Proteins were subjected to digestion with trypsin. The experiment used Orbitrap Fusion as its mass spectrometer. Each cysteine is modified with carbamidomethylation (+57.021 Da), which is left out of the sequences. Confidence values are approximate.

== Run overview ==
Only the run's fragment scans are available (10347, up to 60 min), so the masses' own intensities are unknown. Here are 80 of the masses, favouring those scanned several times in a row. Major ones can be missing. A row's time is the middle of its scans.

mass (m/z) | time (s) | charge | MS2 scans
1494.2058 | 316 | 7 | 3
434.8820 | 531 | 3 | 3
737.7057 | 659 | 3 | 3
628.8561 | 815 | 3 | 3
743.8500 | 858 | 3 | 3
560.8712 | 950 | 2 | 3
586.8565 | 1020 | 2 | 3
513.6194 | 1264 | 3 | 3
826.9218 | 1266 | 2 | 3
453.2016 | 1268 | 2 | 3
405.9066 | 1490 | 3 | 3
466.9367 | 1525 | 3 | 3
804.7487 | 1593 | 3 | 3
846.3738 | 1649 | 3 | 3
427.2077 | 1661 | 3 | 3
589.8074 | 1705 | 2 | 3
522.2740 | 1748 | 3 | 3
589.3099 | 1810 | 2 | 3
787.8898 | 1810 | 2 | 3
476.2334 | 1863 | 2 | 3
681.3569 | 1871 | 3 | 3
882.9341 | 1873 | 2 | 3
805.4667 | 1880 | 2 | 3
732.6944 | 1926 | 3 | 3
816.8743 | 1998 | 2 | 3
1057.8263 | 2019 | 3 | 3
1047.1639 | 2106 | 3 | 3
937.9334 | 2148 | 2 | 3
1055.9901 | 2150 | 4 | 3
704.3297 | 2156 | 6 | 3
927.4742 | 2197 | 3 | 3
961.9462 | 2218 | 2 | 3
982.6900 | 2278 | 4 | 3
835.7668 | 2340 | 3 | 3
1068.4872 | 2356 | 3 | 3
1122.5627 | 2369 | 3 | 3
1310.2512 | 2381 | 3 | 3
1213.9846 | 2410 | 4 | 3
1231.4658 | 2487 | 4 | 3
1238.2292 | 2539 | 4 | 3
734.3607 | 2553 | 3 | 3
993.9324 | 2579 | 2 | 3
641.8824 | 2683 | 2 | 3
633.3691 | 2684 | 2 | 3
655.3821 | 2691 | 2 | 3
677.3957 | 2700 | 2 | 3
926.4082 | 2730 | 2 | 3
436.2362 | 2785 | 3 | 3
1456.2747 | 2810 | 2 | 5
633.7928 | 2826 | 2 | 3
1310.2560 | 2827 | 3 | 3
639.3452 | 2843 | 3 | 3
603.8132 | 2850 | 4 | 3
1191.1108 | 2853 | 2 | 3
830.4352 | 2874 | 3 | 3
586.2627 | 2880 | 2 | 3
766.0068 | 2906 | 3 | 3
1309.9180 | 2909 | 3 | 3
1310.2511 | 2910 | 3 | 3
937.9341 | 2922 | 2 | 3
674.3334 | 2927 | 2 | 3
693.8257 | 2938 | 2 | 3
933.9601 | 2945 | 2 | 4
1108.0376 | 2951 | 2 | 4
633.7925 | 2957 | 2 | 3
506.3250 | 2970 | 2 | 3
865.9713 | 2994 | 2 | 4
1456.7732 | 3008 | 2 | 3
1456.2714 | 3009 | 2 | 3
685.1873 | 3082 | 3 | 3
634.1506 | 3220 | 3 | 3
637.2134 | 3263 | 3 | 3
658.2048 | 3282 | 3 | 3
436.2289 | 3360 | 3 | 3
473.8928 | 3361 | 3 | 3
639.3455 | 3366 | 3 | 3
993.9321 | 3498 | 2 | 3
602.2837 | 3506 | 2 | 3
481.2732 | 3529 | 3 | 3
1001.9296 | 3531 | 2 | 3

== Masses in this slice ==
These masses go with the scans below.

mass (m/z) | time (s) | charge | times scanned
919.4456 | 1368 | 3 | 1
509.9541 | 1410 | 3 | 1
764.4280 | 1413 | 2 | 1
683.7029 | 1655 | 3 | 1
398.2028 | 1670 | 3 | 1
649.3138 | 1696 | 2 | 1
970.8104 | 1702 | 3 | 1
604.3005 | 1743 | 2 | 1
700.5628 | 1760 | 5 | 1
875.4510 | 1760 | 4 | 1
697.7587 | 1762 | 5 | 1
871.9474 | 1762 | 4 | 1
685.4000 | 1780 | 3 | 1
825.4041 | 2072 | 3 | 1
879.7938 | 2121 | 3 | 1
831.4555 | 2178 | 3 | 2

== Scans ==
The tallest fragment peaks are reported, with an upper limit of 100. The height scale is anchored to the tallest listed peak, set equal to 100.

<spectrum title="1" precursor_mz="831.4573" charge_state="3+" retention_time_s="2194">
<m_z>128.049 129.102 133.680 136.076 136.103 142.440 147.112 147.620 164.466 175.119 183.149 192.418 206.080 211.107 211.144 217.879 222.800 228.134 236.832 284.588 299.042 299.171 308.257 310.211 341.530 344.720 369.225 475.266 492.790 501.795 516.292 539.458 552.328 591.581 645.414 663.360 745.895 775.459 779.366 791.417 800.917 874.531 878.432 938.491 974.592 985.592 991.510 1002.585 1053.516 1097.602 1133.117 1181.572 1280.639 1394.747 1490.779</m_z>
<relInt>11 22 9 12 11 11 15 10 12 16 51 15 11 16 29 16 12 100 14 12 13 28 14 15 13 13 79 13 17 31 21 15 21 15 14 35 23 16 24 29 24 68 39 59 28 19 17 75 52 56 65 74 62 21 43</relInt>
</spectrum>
Assignments: y1 175.12 | y3 369.23 | y4 516.29 | y5 663.36 | y6 791.42 | y7 938.49 | y8 1053.52 | y9 1181.57 | y10 1280.64 | y12 1490.78 | y12(2+) 745.90 | y18(2+) 1097.60 | y19(2+) 1133.12 | b2 228.13 | b3 299.17 | b5 552.33 | b8 874.53 | b9 1002.59 | b9(2+) 501.80 | y13-H2O(2+) 800.92 | b2-NH3 211.11 | b9-H2O(2+) 492.79 | a9 974.59 | int PI-CO 183.15 | int PI 211.14 | int PIV 310.21
Ranking:
  VQAPRPPKQPIVQDFQFFPPR (99%)

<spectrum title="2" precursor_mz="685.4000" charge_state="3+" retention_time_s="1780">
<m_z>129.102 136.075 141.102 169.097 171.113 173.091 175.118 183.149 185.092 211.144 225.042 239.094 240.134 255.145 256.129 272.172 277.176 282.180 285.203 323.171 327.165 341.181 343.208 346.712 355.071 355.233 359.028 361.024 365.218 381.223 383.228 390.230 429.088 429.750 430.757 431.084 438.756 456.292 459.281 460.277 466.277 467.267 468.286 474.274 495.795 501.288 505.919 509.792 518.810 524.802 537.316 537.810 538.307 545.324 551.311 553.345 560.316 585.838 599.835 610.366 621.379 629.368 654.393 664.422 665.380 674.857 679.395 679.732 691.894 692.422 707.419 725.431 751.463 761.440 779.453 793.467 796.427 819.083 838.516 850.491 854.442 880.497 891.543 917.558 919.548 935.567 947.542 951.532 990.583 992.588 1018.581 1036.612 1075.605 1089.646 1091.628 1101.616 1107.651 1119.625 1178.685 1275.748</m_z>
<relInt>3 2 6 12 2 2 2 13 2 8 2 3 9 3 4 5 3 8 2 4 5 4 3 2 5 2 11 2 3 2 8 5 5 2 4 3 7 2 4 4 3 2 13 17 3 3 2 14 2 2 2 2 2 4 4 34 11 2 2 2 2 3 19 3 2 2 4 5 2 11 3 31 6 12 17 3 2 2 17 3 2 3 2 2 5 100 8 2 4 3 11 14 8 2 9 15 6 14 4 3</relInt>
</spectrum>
Assignments: y1 175.12 | y2 272.17 | y3 343.21 | y4 456.29 | y5 553.35 | y5(2+) 277.18 | y6 654.39 | y7 725.43 | y8 838.52 | y9 935.57 | y9(2+) 468.29 | y10 1036.61 | y10(2+) 518.81 | y11 1107.65 | y12 1178.69 | y13 1275.75 | b2 285.20 | b6 621.38 | b7 692.42 | b7(2+) 346.71 | b8 779.45 | b8(2+) 390.23 | b9(2+) 438.76 | b10 947.54 | b10(2+) 474.27 | b11 1018.58 | b11(2+) 509.79 | b12 1119.63 | b12(2+) 560.32 | b14(2+) 665.38 | y2-NH3 255.15 | y7-H2O 707.42 | y9-H2O 917.56 | y9-H2O(2+) 459.28 | y11-H2O 1089.65 | y11-H2O(2+) 545.32 | y13-H2O(2+) 629.37 | b8-H2O 761.44 | b8-H2O(2+) 381.22 | b9-H2O(2+) 429.75 | b12-H2O 1101.62 | b12-H2O(2+) 551.31 | b13-H2O(2+) 599.84 | b15-H2O(2+) 691.89 | a7 664.42 | a10 919.55 | a11 990.58 | a12 1091.63 | prec-H2O(3+) 679.40 | int PA-CO 141.10 | int PA 169.10 | int AT 173.09 | int PL-CO 183.15 | int SP 185.09 | int PL 211.14 | int APA 240.13 | int ASP 256.13 | int PLA 282.18 | int PAAS 327.17 | int PAAT 341.18 | int ATPL 383.23 | prec-H2O(3+) M+1 679.73
Ranking:
  KRPAPAASPAATPLATPLAPR (99%)

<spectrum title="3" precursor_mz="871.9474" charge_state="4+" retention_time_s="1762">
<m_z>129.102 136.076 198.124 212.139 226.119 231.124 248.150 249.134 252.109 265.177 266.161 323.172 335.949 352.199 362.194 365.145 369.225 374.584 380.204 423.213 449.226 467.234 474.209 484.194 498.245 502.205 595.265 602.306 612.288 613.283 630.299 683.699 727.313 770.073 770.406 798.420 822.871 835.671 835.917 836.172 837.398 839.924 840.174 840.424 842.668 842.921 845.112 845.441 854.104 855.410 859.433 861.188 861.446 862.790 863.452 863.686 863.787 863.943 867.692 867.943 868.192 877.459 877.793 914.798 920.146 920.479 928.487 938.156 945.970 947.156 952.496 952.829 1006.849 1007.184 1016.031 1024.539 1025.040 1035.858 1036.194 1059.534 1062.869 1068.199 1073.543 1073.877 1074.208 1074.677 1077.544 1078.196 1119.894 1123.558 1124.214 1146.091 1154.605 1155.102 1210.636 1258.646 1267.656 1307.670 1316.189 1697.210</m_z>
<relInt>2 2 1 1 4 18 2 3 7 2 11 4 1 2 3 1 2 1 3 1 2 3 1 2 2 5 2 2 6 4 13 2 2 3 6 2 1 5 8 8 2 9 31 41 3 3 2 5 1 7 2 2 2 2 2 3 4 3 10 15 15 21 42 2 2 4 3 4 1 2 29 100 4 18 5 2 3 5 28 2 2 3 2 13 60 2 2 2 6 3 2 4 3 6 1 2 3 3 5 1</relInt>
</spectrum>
Assignments: y3 369.23 | y8 928.49 | y14(2+) 798.42 | y18(2+) 1024.54 | y20(2+) 1154.61 | y20(3+) 770.07 | y22(3+) 845.11 | y23(3+) 877.46 | y24(3+) 920.15 | y25(3+) 952.50 | y26(3+) 1006.85 | y27(3+) 1035.86 | y28(3+) 1073.88 | y29(4+) 839.92 | b2 266.16 | b3 380.20 | b4 467.23 | b5 630.30 | b7 855.41 | y3-NH3 352.20 | y9-H2O 1073.54 | y18-NH3(2+) 1016.03 | y20-NH3(2+) 1146.09 | y22-NH3(2+) 1258.65 | b2-H2O 248.15 | b2-NH3 249.13 | b3-H2O 362.19 | b4-H2O 449.23 | b5-H2O 612.29 | b7-H2O 837.40 | a5 602.31 | prec-NH3(4+) 867.69 | int PQP 323.17 | int NSY 365.15 | int HNSY 502.21 | imm Y 136.08 | y20(3+) M+1 770.41 | y29(4+) M+1 840.17 | y29(4+) M+2 840.42 | y22(3+) M+1 845.44 | prec-NH3(4+) M+1 867.94 | prec-NH3(4+) M+2 868.19 | y23(3+) M+1 877.79 | y24(3+) M+1 920.48 | y18(2+) M+1 1025.04 | y20(2+) M+1 1155.10
Ranking:
  KHNSYPQPPQPYPAQRPPGPRYPPYTTPPR (90%)

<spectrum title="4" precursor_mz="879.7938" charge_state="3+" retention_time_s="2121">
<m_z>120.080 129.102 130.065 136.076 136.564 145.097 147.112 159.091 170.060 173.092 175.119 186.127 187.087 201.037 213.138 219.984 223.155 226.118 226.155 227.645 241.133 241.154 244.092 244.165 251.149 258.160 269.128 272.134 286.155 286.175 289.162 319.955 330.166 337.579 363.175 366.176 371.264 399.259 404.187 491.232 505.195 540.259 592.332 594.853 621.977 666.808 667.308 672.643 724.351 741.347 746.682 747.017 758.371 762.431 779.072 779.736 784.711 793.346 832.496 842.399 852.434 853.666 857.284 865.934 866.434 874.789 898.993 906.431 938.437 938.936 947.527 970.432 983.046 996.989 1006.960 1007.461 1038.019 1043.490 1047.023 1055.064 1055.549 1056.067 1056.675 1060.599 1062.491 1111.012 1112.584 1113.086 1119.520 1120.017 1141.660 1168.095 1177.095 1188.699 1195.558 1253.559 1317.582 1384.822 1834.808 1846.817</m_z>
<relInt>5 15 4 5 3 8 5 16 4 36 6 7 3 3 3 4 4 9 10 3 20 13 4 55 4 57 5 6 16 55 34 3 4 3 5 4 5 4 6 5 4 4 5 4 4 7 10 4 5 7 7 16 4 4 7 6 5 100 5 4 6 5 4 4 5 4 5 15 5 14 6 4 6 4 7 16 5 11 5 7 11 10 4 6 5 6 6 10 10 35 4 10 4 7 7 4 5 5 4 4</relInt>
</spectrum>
Assignments: y1 147.11 | y2 244.17 | y7 832.50 | y8 947.53 | y9 1060.60 | y10 1188.70 | y10(2+) 594.85 | y12 1384.82 | y16(2+) 898.99 | y18(2+) 983.05 | y20(2+) 1055.06 | y21(2+) 1112.58 | b2 286.16 | b12 1253.56 | y1-H2O 129.10 | y2-H2O 226.16 | y22-NH3(2+) 1168.10 | b13-H2O(2+) 666.81 | a2 258.16 | int IDT 330.17 | imm F 120.08 | imm W 159.09 | b13-H2O(2+) M+1 667.31 | y21(2+) M+1 1113.09
Ranking:
  WVQDGSPAHSSTPVKIDTLQFVPK (99%)

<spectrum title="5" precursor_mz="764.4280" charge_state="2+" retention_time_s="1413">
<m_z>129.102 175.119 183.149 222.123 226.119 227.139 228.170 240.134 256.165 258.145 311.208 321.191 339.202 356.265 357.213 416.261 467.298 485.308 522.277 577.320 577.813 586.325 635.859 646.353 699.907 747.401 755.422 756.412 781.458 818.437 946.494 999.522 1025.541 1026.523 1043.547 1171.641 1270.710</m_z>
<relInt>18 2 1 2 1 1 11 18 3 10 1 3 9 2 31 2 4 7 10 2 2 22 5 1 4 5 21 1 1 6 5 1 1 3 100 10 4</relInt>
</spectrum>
Assignments: y1 175.12 | y3 416.26 | y5 646.35 | y6 747.40 | y7 818.44 | y8 946.49 | y9 1043.55 | y9(2+) 522.28 | y10 1171.64 | y10(2+) 586.33 | y11 1270.71 | y11(2+) 635.86 | y12(2+) 699.91 | b2 258.15 | b3 357.21 | b4 485.31 | b7 781.46 | y9-H2O 1025.54 | y9-NH3 1026.52 | y10-H2O(2+) 577.32 | y10-NH3(2+) 577.81 | b2-H2O 240.13 | b3-H2O 339.20 | b4-H2O 467.30 | prec-H2O(2+) 755.42 | int PQ 226.12 | int KV 228.17 | int KVK 356.27
Ranking:
  EKVKPQATTEQLR (99%)

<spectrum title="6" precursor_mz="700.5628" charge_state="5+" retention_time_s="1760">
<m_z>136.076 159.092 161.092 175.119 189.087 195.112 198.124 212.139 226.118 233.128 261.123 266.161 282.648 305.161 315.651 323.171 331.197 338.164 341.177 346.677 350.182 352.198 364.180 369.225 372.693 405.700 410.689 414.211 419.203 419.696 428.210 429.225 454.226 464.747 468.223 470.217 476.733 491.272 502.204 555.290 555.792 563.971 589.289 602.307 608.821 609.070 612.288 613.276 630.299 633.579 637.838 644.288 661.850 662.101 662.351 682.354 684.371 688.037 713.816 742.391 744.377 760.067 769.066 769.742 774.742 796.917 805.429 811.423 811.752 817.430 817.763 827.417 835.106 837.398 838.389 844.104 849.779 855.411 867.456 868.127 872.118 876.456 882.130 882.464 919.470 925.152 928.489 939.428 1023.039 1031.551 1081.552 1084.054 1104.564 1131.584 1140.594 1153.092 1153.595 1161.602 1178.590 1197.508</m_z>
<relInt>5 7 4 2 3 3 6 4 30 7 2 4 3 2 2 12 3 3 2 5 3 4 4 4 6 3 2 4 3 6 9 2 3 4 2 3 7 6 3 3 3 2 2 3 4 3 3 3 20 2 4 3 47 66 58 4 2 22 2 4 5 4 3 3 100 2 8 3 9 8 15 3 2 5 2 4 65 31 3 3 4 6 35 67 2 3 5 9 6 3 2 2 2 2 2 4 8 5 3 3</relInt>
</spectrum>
Assignments: y1 175.12 | y3 369.23 | y8 928.49 | y8(2+) 464.75 | y14(2+) 805.43 | y18(2+) 1031.55 | y18(3+) 688.04 | y19(3+) 742.39 | y20(2+) 1161.60 | y20(3+) 774.74 | y21(3+) 817.43 | y22(3+) 849.78 | y23(3+) 882.13 | b2 266.16 | b5 630.30 | b5(2+) 315.65 | b6(2+) 364.18 | b7 855.41 | b7(2+) 428.21 | b8(2+) 476.73 | b10(2+) 589.29 | y3-NH3 352.20 | y14-NH3(2+) 796.92 | y18-NH3(2+) 1023.04 | y19-NH3(2+) 1104.56 | y20-NH3(2+) 1153.09 | b5-H2O 612.29 | b5-NH3 613.28 | b7-H2O 837.40 | b7-NH3 838.39 | b7-H2O(2+) 419.20 | b7-NH3(2+) 419.70 | b8-NH3(2+) 468.22 | a5 602.31 | a7 827.42 | int PP 195.11 | int PQ-CO 198.12 | int PQ 226.12 | int YP-CO 233.13 | int YP 261.12 | int PQP 323.17 | int HNSY 502.20 | imm Y 136.08 | y21(3+) M+1 817.76 | y23(3+) M+1 882.46 | y20-NH3(2+) M+1 1153.60
Ranking:
  KHNSYPQPPQPYPAQRPPGPR[Methyl]YPPYTTPPR (35%)
  anything else (65%)

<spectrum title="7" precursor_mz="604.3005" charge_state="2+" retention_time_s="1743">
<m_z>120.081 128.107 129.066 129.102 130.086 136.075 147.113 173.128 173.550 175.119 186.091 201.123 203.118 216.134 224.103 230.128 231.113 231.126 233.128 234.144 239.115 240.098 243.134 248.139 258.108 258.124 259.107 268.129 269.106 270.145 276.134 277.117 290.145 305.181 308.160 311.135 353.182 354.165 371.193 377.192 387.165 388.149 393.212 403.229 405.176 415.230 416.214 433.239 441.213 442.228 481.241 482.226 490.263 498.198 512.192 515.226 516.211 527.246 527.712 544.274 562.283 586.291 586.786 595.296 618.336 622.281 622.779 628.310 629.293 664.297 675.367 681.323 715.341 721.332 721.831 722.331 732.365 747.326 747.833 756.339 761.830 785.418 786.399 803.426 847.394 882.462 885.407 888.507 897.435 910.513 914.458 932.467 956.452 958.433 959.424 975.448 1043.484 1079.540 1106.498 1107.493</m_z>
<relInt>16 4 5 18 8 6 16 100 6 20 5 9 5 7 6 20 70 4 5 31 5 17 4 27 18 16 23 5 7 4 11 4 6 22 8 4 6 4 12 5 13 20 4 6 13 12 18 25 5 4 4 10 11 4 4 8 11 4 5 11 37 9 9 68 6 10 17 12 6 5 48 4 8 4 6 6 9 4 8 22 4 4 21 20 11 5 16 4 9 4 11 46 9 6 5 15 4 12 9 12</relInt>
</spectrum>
Assignments: y1 147.11 | y2 234.14 | y3 305.18 | y4 433.24 | y5 562.28 | y6 675.37 | y7 803.43 | y8 932.47 | y9 1079.54 | b2 276.13 | b3 405.18 | y1-H2O 129.10 | y1-NH3 130.09 | y2-H2O 216.13 | y4-H2O 415.23 | y4-NH3 416.21 | y5-H2O 544.27 | y7-H2O 785.42 | y7-NH3 786.40 | y7-H2O(2+) 393.21 | y8-H2O 914.46 | b2-H2O 258.12 | b2-NH3 259.11 | b3-H2O 387.17 | b3-NH3 388.15 | b4-H2O 515.23 | b4-NH3 516.21 | b5-H2O 628.31 | b5-NH3 629.29 | b7-H2O 885.41 | b8-H2O 956.45 | b9-H2O 1043.48 | a2 248.14 | prec-H2O(2+) 595.30 | int EQ-H2O 240.10 | int LE 243.13 | int EQ 258.11 | int FE 277.12 | int EQL-H2O 353.18 | int EQL 371.19 | int LEQA 442.23 | imm F 120.08
Ranking:
  QFEQLEQASK (99%)

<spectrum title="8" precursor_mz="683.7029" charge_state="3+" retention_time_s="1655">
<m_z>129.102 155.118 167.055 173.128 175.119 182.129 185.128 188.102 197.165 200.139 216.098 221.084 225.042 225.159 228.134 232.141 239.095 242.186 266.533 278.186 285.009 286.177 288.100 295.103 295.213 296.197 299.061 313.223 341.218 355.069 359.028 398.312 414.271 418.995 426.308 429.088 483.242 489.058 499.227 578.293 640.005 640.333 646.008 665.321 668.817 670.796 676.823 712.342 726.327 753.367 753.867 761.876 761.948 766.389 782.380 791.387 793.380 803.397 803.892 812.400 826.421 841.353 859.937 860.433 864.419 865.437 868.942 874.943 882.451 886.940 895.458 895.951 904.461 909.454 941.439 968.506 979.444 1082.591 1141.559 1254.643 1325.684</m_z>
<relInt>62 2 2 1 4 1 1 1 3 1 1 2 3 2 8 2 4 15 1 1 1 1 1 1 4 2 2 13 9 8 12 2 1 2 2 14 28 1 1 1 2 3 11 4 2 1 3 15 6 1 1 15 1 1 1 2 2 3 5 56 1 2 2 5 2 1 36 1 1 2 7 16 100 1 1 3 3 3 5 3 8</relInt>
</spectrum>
Assignments: y1 175.12 | y2 232.14 | y4 483.24 | y6 726.33 | y7 841.35 | y8(2+) 499.23 | y11(2+) 676.82 | y12(2+) 712.34 | y13(2+) 761.88 | y14(2+) 812.40 | y15(2+) 868.94 | y16(2+) 904.46 | y17(2+) 968.51 | y17(3+) 646.01 | b2 242.19 | b3 313.22 | b4 426.31 | y8-H2O 979.44 | y13-NH3(2+) 753.37 | y14-H2O(2+) 803.40 | y14-NH3(2+) 803.89 | y15-H2O(2+) 859.94 | y15-NH3(2+) 860.43 | y16-H2O(2+) 895.46 | y16-NH3(2+) 895.95 | b2-NH3 225.16 | b3-H2O 295.21 | b3-NH3 296.20 | a4 398.31 | int AI 185.13 | int KA 200.14 | int AIT 286.18 | int KAIT 414.27 | y13-NH3(2+) M+1 753.87
Ranking:
  LKAITVANQIRDQDHNGR (99%)

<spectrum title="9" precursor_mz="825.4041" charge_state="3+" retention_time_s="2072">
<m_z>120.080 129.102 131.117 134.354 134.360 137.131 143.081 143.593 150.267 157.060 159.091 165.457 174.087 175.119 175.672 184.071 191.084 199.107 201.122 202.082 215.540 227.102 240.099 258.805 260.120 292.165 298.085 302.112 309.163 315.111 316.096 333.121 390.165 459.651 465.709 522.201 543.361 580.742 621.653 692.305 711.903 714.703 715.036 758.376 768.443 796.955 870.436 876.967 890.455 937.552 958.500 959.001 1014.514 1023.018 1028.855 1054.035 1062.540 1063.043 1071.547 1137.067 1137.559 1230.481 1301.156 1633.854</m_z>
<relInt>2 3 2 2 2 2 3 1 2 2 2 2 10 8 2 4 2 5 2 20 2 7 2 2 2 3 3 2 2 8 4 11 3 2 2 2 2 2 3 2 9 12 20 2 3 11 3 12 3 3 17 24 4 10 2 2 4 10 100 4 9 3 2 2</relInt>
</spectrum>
Assignments: y1 175.12 | y8 937.55 | y12(2+) 711.90 | y13(2+) 768.44 | y14(2+) 796.96 | y15(2+) 876.97 | y16(2+) 958.50 | y17(2+) 1023.02 | y18(2+) 1071.55 | y18(3+) 714.70 | y19(2+) 1137.07 | y19(3+) 758.38 | b2 202.08 | b3 333.12 | y17-NH3(2+) 1014.51 | y18-H2O(2+) 1062.54 | y18-NH3(2+) 1063.04 | b2-H2O 184.07 | b3-H2O 315.11 | b3-NH3 316.10 | a2 174.09 | int PE-CO 199.11 | int PE 227.10 | int PEY 390.17 | imm W 159.09 | y18(3+) M+1 715.04 | y16(2+) M+1 959.00 | y19(2+) M+1 1137.56
Ranking:
  NSMPEYCGLGWNKPLPGELRR (99%)

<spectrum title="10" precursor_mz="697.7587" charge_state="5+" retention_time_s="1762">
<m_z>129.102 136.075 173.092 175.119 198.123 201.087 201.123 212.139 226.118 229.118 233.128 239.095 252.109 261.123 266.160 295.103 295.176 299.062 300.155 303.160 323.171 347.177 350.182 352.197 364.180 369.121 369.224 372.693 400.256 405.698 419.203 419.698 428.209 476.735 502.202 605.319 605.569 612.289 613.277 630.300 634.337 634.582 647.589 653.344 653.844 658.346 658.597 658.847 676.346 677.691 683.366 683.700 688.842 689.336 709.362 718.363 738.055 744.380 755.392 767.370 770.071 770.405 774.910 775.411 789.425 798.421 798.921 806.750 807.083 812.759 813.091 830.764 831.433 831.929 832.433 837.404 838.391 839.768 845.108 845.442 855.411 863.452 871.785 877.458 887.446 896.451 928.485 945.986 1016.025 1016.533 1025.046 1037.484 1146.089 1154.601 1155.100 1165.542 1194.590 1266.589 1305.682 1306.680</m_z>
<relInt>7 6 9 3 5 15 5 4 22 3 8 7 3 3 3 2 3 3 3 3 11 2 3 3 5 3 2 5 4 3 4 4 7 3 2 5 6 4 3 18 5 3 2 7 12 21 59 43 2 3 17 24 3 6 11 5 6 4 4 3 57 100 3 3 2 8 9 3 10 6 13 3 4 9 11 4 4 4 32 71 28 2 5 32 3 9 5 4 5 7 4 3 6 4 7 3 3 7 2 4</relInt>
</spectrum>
Same neutral mass as scan 3, in a different charge state and at about the same time. The peaks in common include scan 3's b7, y3, y8, y14(2+), y20(2+), y20(3+), y22(3+) and y23(3+).
Assignments: y1 175.12 | y3 369.22 | y7 831.43 | y8 928.49 | y14(2+) 798.42 | y18(3+) 683.37 | y20(2+) 1154.60 | y20(3+) 770.07 | y21(3+) 812.76 | y22(3+) 845.11 | y23(3+) 877.46 | b2 266.16 | b5 630.30 | b6(2+) 364.18 | b7 855.41 | b7(2+) 428.21 | b8(2+) 476.74 | y3-NH3 352.20 | y18-NH3(2+) 1016.03 | y20-NH3(2+) 1146.09 | y23-H2O(2+) 1306.68 | b5-H2O 612.29 | b5-NH3 613.28 | b7-H2O 837.40 | b7-NH3 838.39 | b7-H2O(2+) 419.20 | b7-NH3(2+) 419.70 | int TTP 300.16 | int PQP 323.17 | int HNSY 502.20 | imm Y 136.08 | y18(3+) M+1 683.70 | y20(3+) M+1 770.41 | y14(2+) M+1 798.92 | y21(3+) M+1 813.09 | y22(3+) M+1 845.44 | y18-NH3(2+) M+1 1016.53 | y20(2+) M+1 1155.10
Ranking:
  KHNSYPQPPQPYPAQRPPGPRYPPYTTPPR (90%)

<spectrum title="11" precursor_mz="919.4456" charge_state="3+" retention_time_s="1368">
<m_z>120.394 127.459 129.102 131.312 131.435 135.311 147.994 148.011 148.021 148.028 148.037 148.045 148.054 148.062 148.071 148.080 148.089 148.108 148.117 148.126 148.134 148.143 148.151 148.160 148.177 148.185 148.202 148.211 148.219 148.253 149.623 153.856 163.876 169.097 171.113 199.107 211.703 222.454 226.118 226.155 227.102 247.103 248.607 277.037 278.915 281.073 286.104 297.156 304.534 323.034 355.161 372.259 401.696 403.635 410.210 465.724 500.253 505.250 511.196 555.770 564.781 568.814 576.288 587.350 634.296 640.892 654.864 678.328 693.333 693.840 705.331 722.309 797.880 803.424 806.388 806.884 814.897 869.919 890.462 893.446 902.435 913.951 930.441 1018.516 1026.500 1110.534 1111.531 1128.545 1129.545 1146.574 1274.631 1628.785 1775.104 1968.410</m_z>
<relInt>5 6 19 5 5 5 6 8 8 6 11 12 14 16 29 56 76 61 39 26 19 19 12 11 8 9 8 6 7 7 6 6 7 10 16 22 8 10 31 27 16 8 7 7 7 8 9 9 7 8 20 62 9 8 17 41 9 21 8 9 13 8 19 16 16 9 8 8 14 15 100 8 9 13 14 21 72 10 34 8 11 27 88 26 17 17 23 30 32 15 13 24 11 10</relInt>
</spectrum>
Assignments: y3 372.26 | y5 587.35 | y7 803.42 | y8 890.46 | y9 1018.52 | y10 1146.57 | y11 1274.63 | y14 1628.79 | y14(2+) 814.90 | y16(2+) 913.95 | y18(2+) 1026.50 | b2 169.10 | b5 505.25 | b6 576.29 | b7 705.33 | b8(2+) 401.70 | b9 930.44 | b9(2+) 465.72 | b11 1128.55 | y1-H2O 129.10 | y10-NH3 1129.55 | y12-NH3(2+) 693.33 | y14-NH3(2+) 806.39 | b11-H2O 1110.53 | b11-H2O(2+) 555.77 | int PT-CO 171.11 | int PT 199.11 | int PQ 226.12 | int PK 226.16 | int EP 227.10 | int PAQ 297.16 | int EPQ 355.16 | int PAQHAE 634.30 | y12-NH3(2+) M+1 693.84 | y14-NH3(2+) M+1 806.88 | b11-H2O M+1 1111.53
Ranking:
  APAQHAEPQPTPEQQQQSSESQPKK (99%)

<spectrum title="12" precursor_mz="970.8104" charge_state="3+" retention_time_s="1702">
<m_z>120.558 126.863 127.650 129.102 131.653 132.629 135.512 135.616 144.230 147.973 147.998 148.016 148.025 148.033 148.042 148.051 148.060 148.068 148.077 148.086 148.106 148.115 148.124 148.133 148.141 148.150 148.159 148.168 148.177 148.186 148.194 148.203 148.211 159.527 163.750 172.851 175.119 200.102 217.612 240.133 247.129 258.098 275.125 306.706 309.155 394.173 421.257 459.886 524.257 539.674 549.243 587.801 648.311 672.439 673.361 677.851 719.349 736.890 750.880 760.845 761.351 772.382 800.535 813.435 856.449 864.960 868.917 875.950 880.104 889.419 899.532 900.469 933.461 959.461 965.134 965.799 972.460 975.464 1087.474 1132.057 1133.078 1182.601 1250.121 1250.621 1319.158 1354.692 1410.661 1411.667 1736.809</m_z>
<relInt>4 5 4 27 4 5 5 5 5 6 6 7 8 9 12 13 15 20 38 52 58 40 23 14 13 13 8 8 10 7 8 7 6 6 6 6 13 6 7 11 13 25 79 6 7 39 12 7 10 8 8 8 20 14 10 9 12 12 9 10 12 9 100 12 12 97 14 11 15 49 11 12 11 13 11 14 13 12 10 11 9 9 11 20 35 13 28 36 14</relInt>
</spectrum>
Assignments: y3 421.26 | y12 1410.66 | y15 1736.81 | y15(2+) 868.92 | y21(2+) 1132.06 | y23(2+) 1250.12 | b2 275.13 | b4 549.24 | b5 648.31 | b6 719.35 | b9 975.46 | b11(2+) 587.80 | b14(2+) 750.88 | y1-H2O 148.08 | y13-NH3(2+) 761.35 | b3-H2O 394.17 | b13-H2O 1354.69 | b13-H2O(2+) 677.85 | a2 247.13 | prec-NH3(3+) 965.13 | int AGA 200.10 | y23(2+) M+1 1250.62 | y12 M+1 1411.67
Ranking:
  HHHHVAGAQAKPTQPVQDSGYQDRVF (90%)

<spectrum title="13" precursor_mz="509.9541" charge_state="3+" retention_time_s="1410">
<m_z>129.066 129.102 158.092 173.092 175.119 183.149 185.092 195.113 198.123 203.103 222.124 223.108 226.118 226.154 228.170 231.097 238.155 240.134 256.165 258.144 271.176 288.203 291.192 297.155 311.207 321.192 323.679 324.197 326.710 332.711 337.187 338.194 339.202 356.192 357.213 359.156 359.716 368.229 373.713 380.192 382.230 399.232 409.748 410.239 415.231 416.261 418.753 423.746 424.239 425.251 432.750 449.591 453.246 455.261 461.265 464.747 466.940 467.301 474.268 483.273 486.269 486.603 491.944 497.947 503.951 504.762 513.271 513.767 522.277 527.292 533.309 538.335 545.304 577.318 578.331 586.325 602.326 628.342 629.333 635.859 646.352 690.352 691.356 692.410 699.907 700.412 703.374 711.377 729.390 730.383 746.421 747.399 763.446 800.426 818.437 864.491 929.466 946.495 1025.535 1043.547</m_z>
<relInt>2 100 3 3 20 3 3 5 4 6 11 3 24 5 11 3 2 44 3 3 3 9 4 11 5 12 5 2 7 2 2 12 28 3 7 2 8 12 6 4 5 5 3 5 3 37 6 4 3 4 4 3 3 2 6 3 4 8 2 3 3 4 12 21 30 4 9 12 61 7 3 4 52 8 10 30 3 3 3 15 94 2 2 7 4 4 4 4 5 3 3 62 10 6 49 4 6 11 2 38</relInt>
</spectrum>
The same neutral mass as scan 5, at another charge and at about the same time. The peaks in common include scan 5's y6, y7, y8, y9, y9(2+), y10(2+), y11(2+) and y12(2+).
Assignments: y1 175.12 | y2 288.20 | y3 416.26 | y4 545.30 | y5 646.35 | y5(2+) 323.68 | y6 747.40 | y7 818.44 | y8 946.50 | y9 1043.55 | y9(2+) 522.28 | y10(2+) 586.33 | y11(2+) 635.86 | y11(3+) 424.24 | y12(2+) 699.91 | y12(3+) 466.94 | b2 258.14 | b3 357.21 | y1-NH3 158.09 | y2-NH3 271.18 | y3-NH3 399.23 | y4-H2O 527.29 | y5-H2O 628.34 | y6-H2O 729.39 | y7-H2O 800.43 | y8-NH3 929.47 | y8-H2O(2+) 464.75 | y9-H2O 1025.54 | y9-H2O(2+) 513.27 | y9-NH3(2+) 513.77 | y10-H2O(2+) 577.32 | b2-H2O 240.13 | b3-H2O 339.20 | b4-H2O 467.30 | b6-H2O 692.41 | b7-H2O 763.45 | b7-H2O(2+) 382.23 | b8-H2O 864.49 | b8-H2O(2+) 432.75 | b9-H2O(2+) 483.27 | prec-H2O(3+) 503.95 | int AT 173.09 | int TT-H2O 185.09 | int PQ-CO 198.12 | int TT 203.10 | int PQ 226.12 | int KP 226.15 | int KV 228.17 | int TE 231.10 | int PQA 297.16 | int TEQ 359.16 | int KPQA 425.25 | y12(2+) M+1 700.41
Ranking:
  EKVKPQATTEQLR (99%)

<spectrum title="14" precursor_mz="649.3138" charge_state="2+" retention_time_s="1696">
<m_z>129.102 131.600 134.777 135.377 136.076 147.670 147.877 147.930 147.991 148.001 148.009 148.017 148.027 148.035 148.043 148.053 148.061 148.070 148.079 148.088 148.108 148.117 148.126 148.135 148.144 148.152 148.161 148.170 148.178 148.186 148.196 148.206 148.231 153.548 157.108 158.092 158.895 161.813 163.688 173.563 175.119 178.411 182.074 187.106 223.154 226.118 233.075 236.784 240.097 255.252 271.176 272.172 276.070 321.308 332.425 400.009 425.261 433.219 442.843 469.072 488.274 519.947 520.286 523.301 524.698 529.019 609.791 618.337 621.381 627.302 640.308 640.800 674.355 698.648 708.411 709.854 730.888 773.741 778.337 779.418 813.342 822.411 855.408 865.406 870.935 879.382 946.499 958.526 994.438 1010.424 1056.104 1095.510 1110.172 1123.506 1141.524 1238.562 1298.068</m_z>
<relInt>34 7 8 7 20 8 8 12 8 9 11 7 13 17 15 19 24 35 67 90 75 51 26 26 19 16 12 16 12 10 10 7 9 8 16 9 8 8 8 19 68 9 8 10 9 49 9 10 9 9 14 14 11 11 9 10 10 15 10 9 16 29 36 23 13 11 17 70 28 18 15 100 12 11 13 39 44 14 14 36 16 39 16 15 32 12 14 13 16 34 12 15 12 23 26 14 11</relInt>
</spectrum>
Assignments: y1 175.12 | y4 520.29 | y7 865.41 | y9 1141.52 | b3 433.22 | b6 778.34 | b7 879.38 | b8 1010.42 | b9 1123.51 | y1-H2O 157.11 | y1-NH3 158.09 | y2-NH3 271.18 | a9 1095.51 | prec-H2O(2+) 640.31 | prec-NH3(2+) 640.80
Ranking:
  RFESEETMIR (99%)

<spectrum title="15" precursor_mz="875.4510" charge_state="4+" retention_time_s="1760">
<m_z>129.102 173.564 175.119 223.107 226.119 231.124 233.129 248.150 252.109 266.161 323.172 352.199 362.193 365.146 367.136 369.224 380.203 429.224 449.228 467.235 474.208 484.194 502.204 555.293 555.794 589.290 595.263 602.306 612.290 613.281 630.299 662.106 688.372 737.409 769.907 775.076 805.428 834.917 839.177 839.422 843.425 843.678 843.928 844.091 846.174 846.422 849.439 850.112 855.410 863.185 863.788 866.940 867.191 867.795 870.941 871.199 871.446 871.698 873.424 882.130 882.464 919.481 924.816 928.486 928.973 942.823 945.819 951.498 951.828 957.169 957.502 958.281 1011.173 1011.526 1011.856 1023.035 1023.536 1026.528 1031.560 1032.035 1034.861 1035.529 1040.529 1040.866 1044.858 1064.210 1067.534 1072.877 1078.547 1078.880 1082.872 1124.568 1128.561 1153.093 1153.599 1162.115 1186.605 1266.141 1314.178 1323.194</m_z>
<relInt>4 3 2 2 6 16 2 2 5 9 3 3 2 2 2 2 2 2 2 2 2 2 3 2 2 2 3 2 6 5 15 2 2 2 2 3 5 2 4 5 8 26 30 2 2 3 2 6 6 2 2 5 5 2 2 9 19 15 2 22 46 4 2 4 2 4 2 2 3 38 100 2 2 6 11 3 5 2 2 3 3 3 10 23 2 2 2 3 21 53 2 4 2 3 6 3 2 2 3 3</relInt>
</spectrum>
Assignments: y1 175.12 | y3 369.22 | y8 928.49 | y14(2+) 805.43 | y18(2+) 1031.56 | y23(3+) 882.13 | y24(3+) 924.82 | y25(3+) 957.17 | y26(3+) 1011.53 | y27(3+) 1040.53 | y28(3+) 1078.55 | y29(4+) 843.43 | b2 266.16 | b3 380.20 | b4 467.24 | b5 630.30 | b7 855.41 | b10(2+) 589.29 | y3-NH3 352.20 | y18-NH3(2+) 1023.04 | y20-NH3(2+) 1153.09 | y23-NH3(2+) 1314.18 | b2-H2O 248.15 | b3-H2O 362.19 | b4-H2O 449.23 | b5-H2O 612.29 | a5 602.31 | prec-H2O(4+) 870.94 | prec-NH3(4+) 871.20 | int PQP 323.17 | int NSY 365.15 | int HNSY 502.20 | y29(4+) M+1 843.68 | y29(4+) M+2 843.93 | prec-NH3(4+) M+1 871.45 | prec-NH3(4+) M+2 871.70 | y23(3+) M+1 882.46 | y25(3+) M+1 957.50 | y26(3+) M+1 1011.86 | y18-NH3(2+) M+1 1023.54 | y27(3+) M+1 1040.87 | y28(3+) M+1 1078.88 | y20-NH3(2+) M+1 1153.60
Ranking:
  KHNSYPQPPQPYPAQRPPGPR[Methyl]YPPYTTPPR (35%)
  anything else (65%)

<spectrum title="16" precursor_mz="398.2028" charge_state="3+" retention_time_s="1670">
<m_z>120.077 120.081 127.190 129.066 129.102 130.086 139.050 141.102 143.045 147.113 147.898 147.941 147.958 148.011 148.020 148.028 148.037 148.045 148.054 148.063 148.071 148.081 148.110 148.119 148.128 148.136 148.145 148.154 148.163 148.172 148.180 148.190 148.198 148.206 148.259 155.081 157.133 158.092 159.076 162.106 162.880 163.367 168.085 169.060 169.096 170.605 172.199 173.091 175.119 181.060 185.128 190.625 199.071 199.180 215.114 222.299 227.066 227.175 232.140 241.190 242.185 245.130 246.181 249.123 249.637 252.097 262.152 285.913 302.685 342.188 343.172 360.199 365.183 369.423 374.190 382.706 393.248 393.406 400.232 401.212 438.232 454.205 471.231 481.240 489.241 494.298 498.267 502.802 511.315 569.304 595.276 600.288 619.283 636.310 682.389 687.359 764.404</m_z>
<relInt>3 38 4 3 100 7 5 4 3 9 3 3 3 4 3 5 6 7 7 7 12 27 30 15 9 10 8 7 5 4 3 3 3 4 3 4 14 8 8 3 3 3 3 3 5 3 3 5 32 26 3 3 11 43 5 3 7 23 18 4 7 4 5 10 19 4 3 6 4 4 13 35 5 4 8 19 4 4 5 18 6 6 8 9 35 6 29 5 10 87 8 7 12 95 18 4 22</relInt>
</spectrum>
Assignments: y1 175.12 | y2 232.14 | y3 360.20 | y4 489.24 | y5 636.31 | y6 764.40 | y6(2+) 382.71 | y1-NH3 158.09 | y2-NH3 215.11 | y3-H2O 342.19 | y3-NH3 343.17 | y4-H2O 471.23 | y5-NH3 619.28 | y6-NH3(2+) 374.19 | b2-H2O 227.07 | imm F 120.08
Ranking:
  EDALKFEQGR (99%)
Probable co-eluting peptide: IIAPPER, charge 2, m/z 398.24; its peaks: b2 227.18 | y3 401.21 | y4 498.27 | y5 569.30 | y6 682.39

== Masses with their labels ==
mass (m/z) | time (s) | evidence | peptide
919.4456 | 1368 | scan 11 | APAQHAEPQPTPEQQQQSSESQPKK
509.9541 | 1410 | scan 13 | EKVKPQATTEQLR
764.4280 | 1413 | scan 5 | EKVKPQATTEQLR
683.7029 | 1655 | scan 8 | LKAITVANQIRDQDHNGR
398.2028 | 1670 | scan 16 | EDALKFEQGR
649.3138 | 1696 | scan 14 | RFESEETMIR
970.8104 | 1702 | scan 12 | HHHHVAGAQAKPTQPVQDSGYQDRVF
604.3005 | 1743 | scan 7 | QFEQLEQASK
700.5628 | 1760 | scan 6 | KHNSYPQPPQPYPAQRPPGPR[Methyl]YPPYTTPPR (only a guess)
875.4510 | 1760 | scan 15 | KHNSYPQPPQPYPAQRPPGPR[Methyl]YPPYTTPPR (only a guess)
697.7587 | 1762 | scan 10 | KHNSYPQPPQPYPAQRPPGPRYPPYTTPPR
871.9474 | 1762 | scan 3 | KHNSYPQPPQPYPAQRPPGPRYPPYTTPPR
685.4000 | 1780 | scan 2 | KRPAPAASPAATPLATPLAPR
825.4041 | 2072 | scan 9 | NSMPEYCGLGWNKPLPGELRR
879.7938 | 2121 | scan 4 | WVQDGSPAHSSTPVKIDTLQFVPK
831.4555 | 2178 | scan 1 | VQAPRPPKQPIVQDFQFFPPR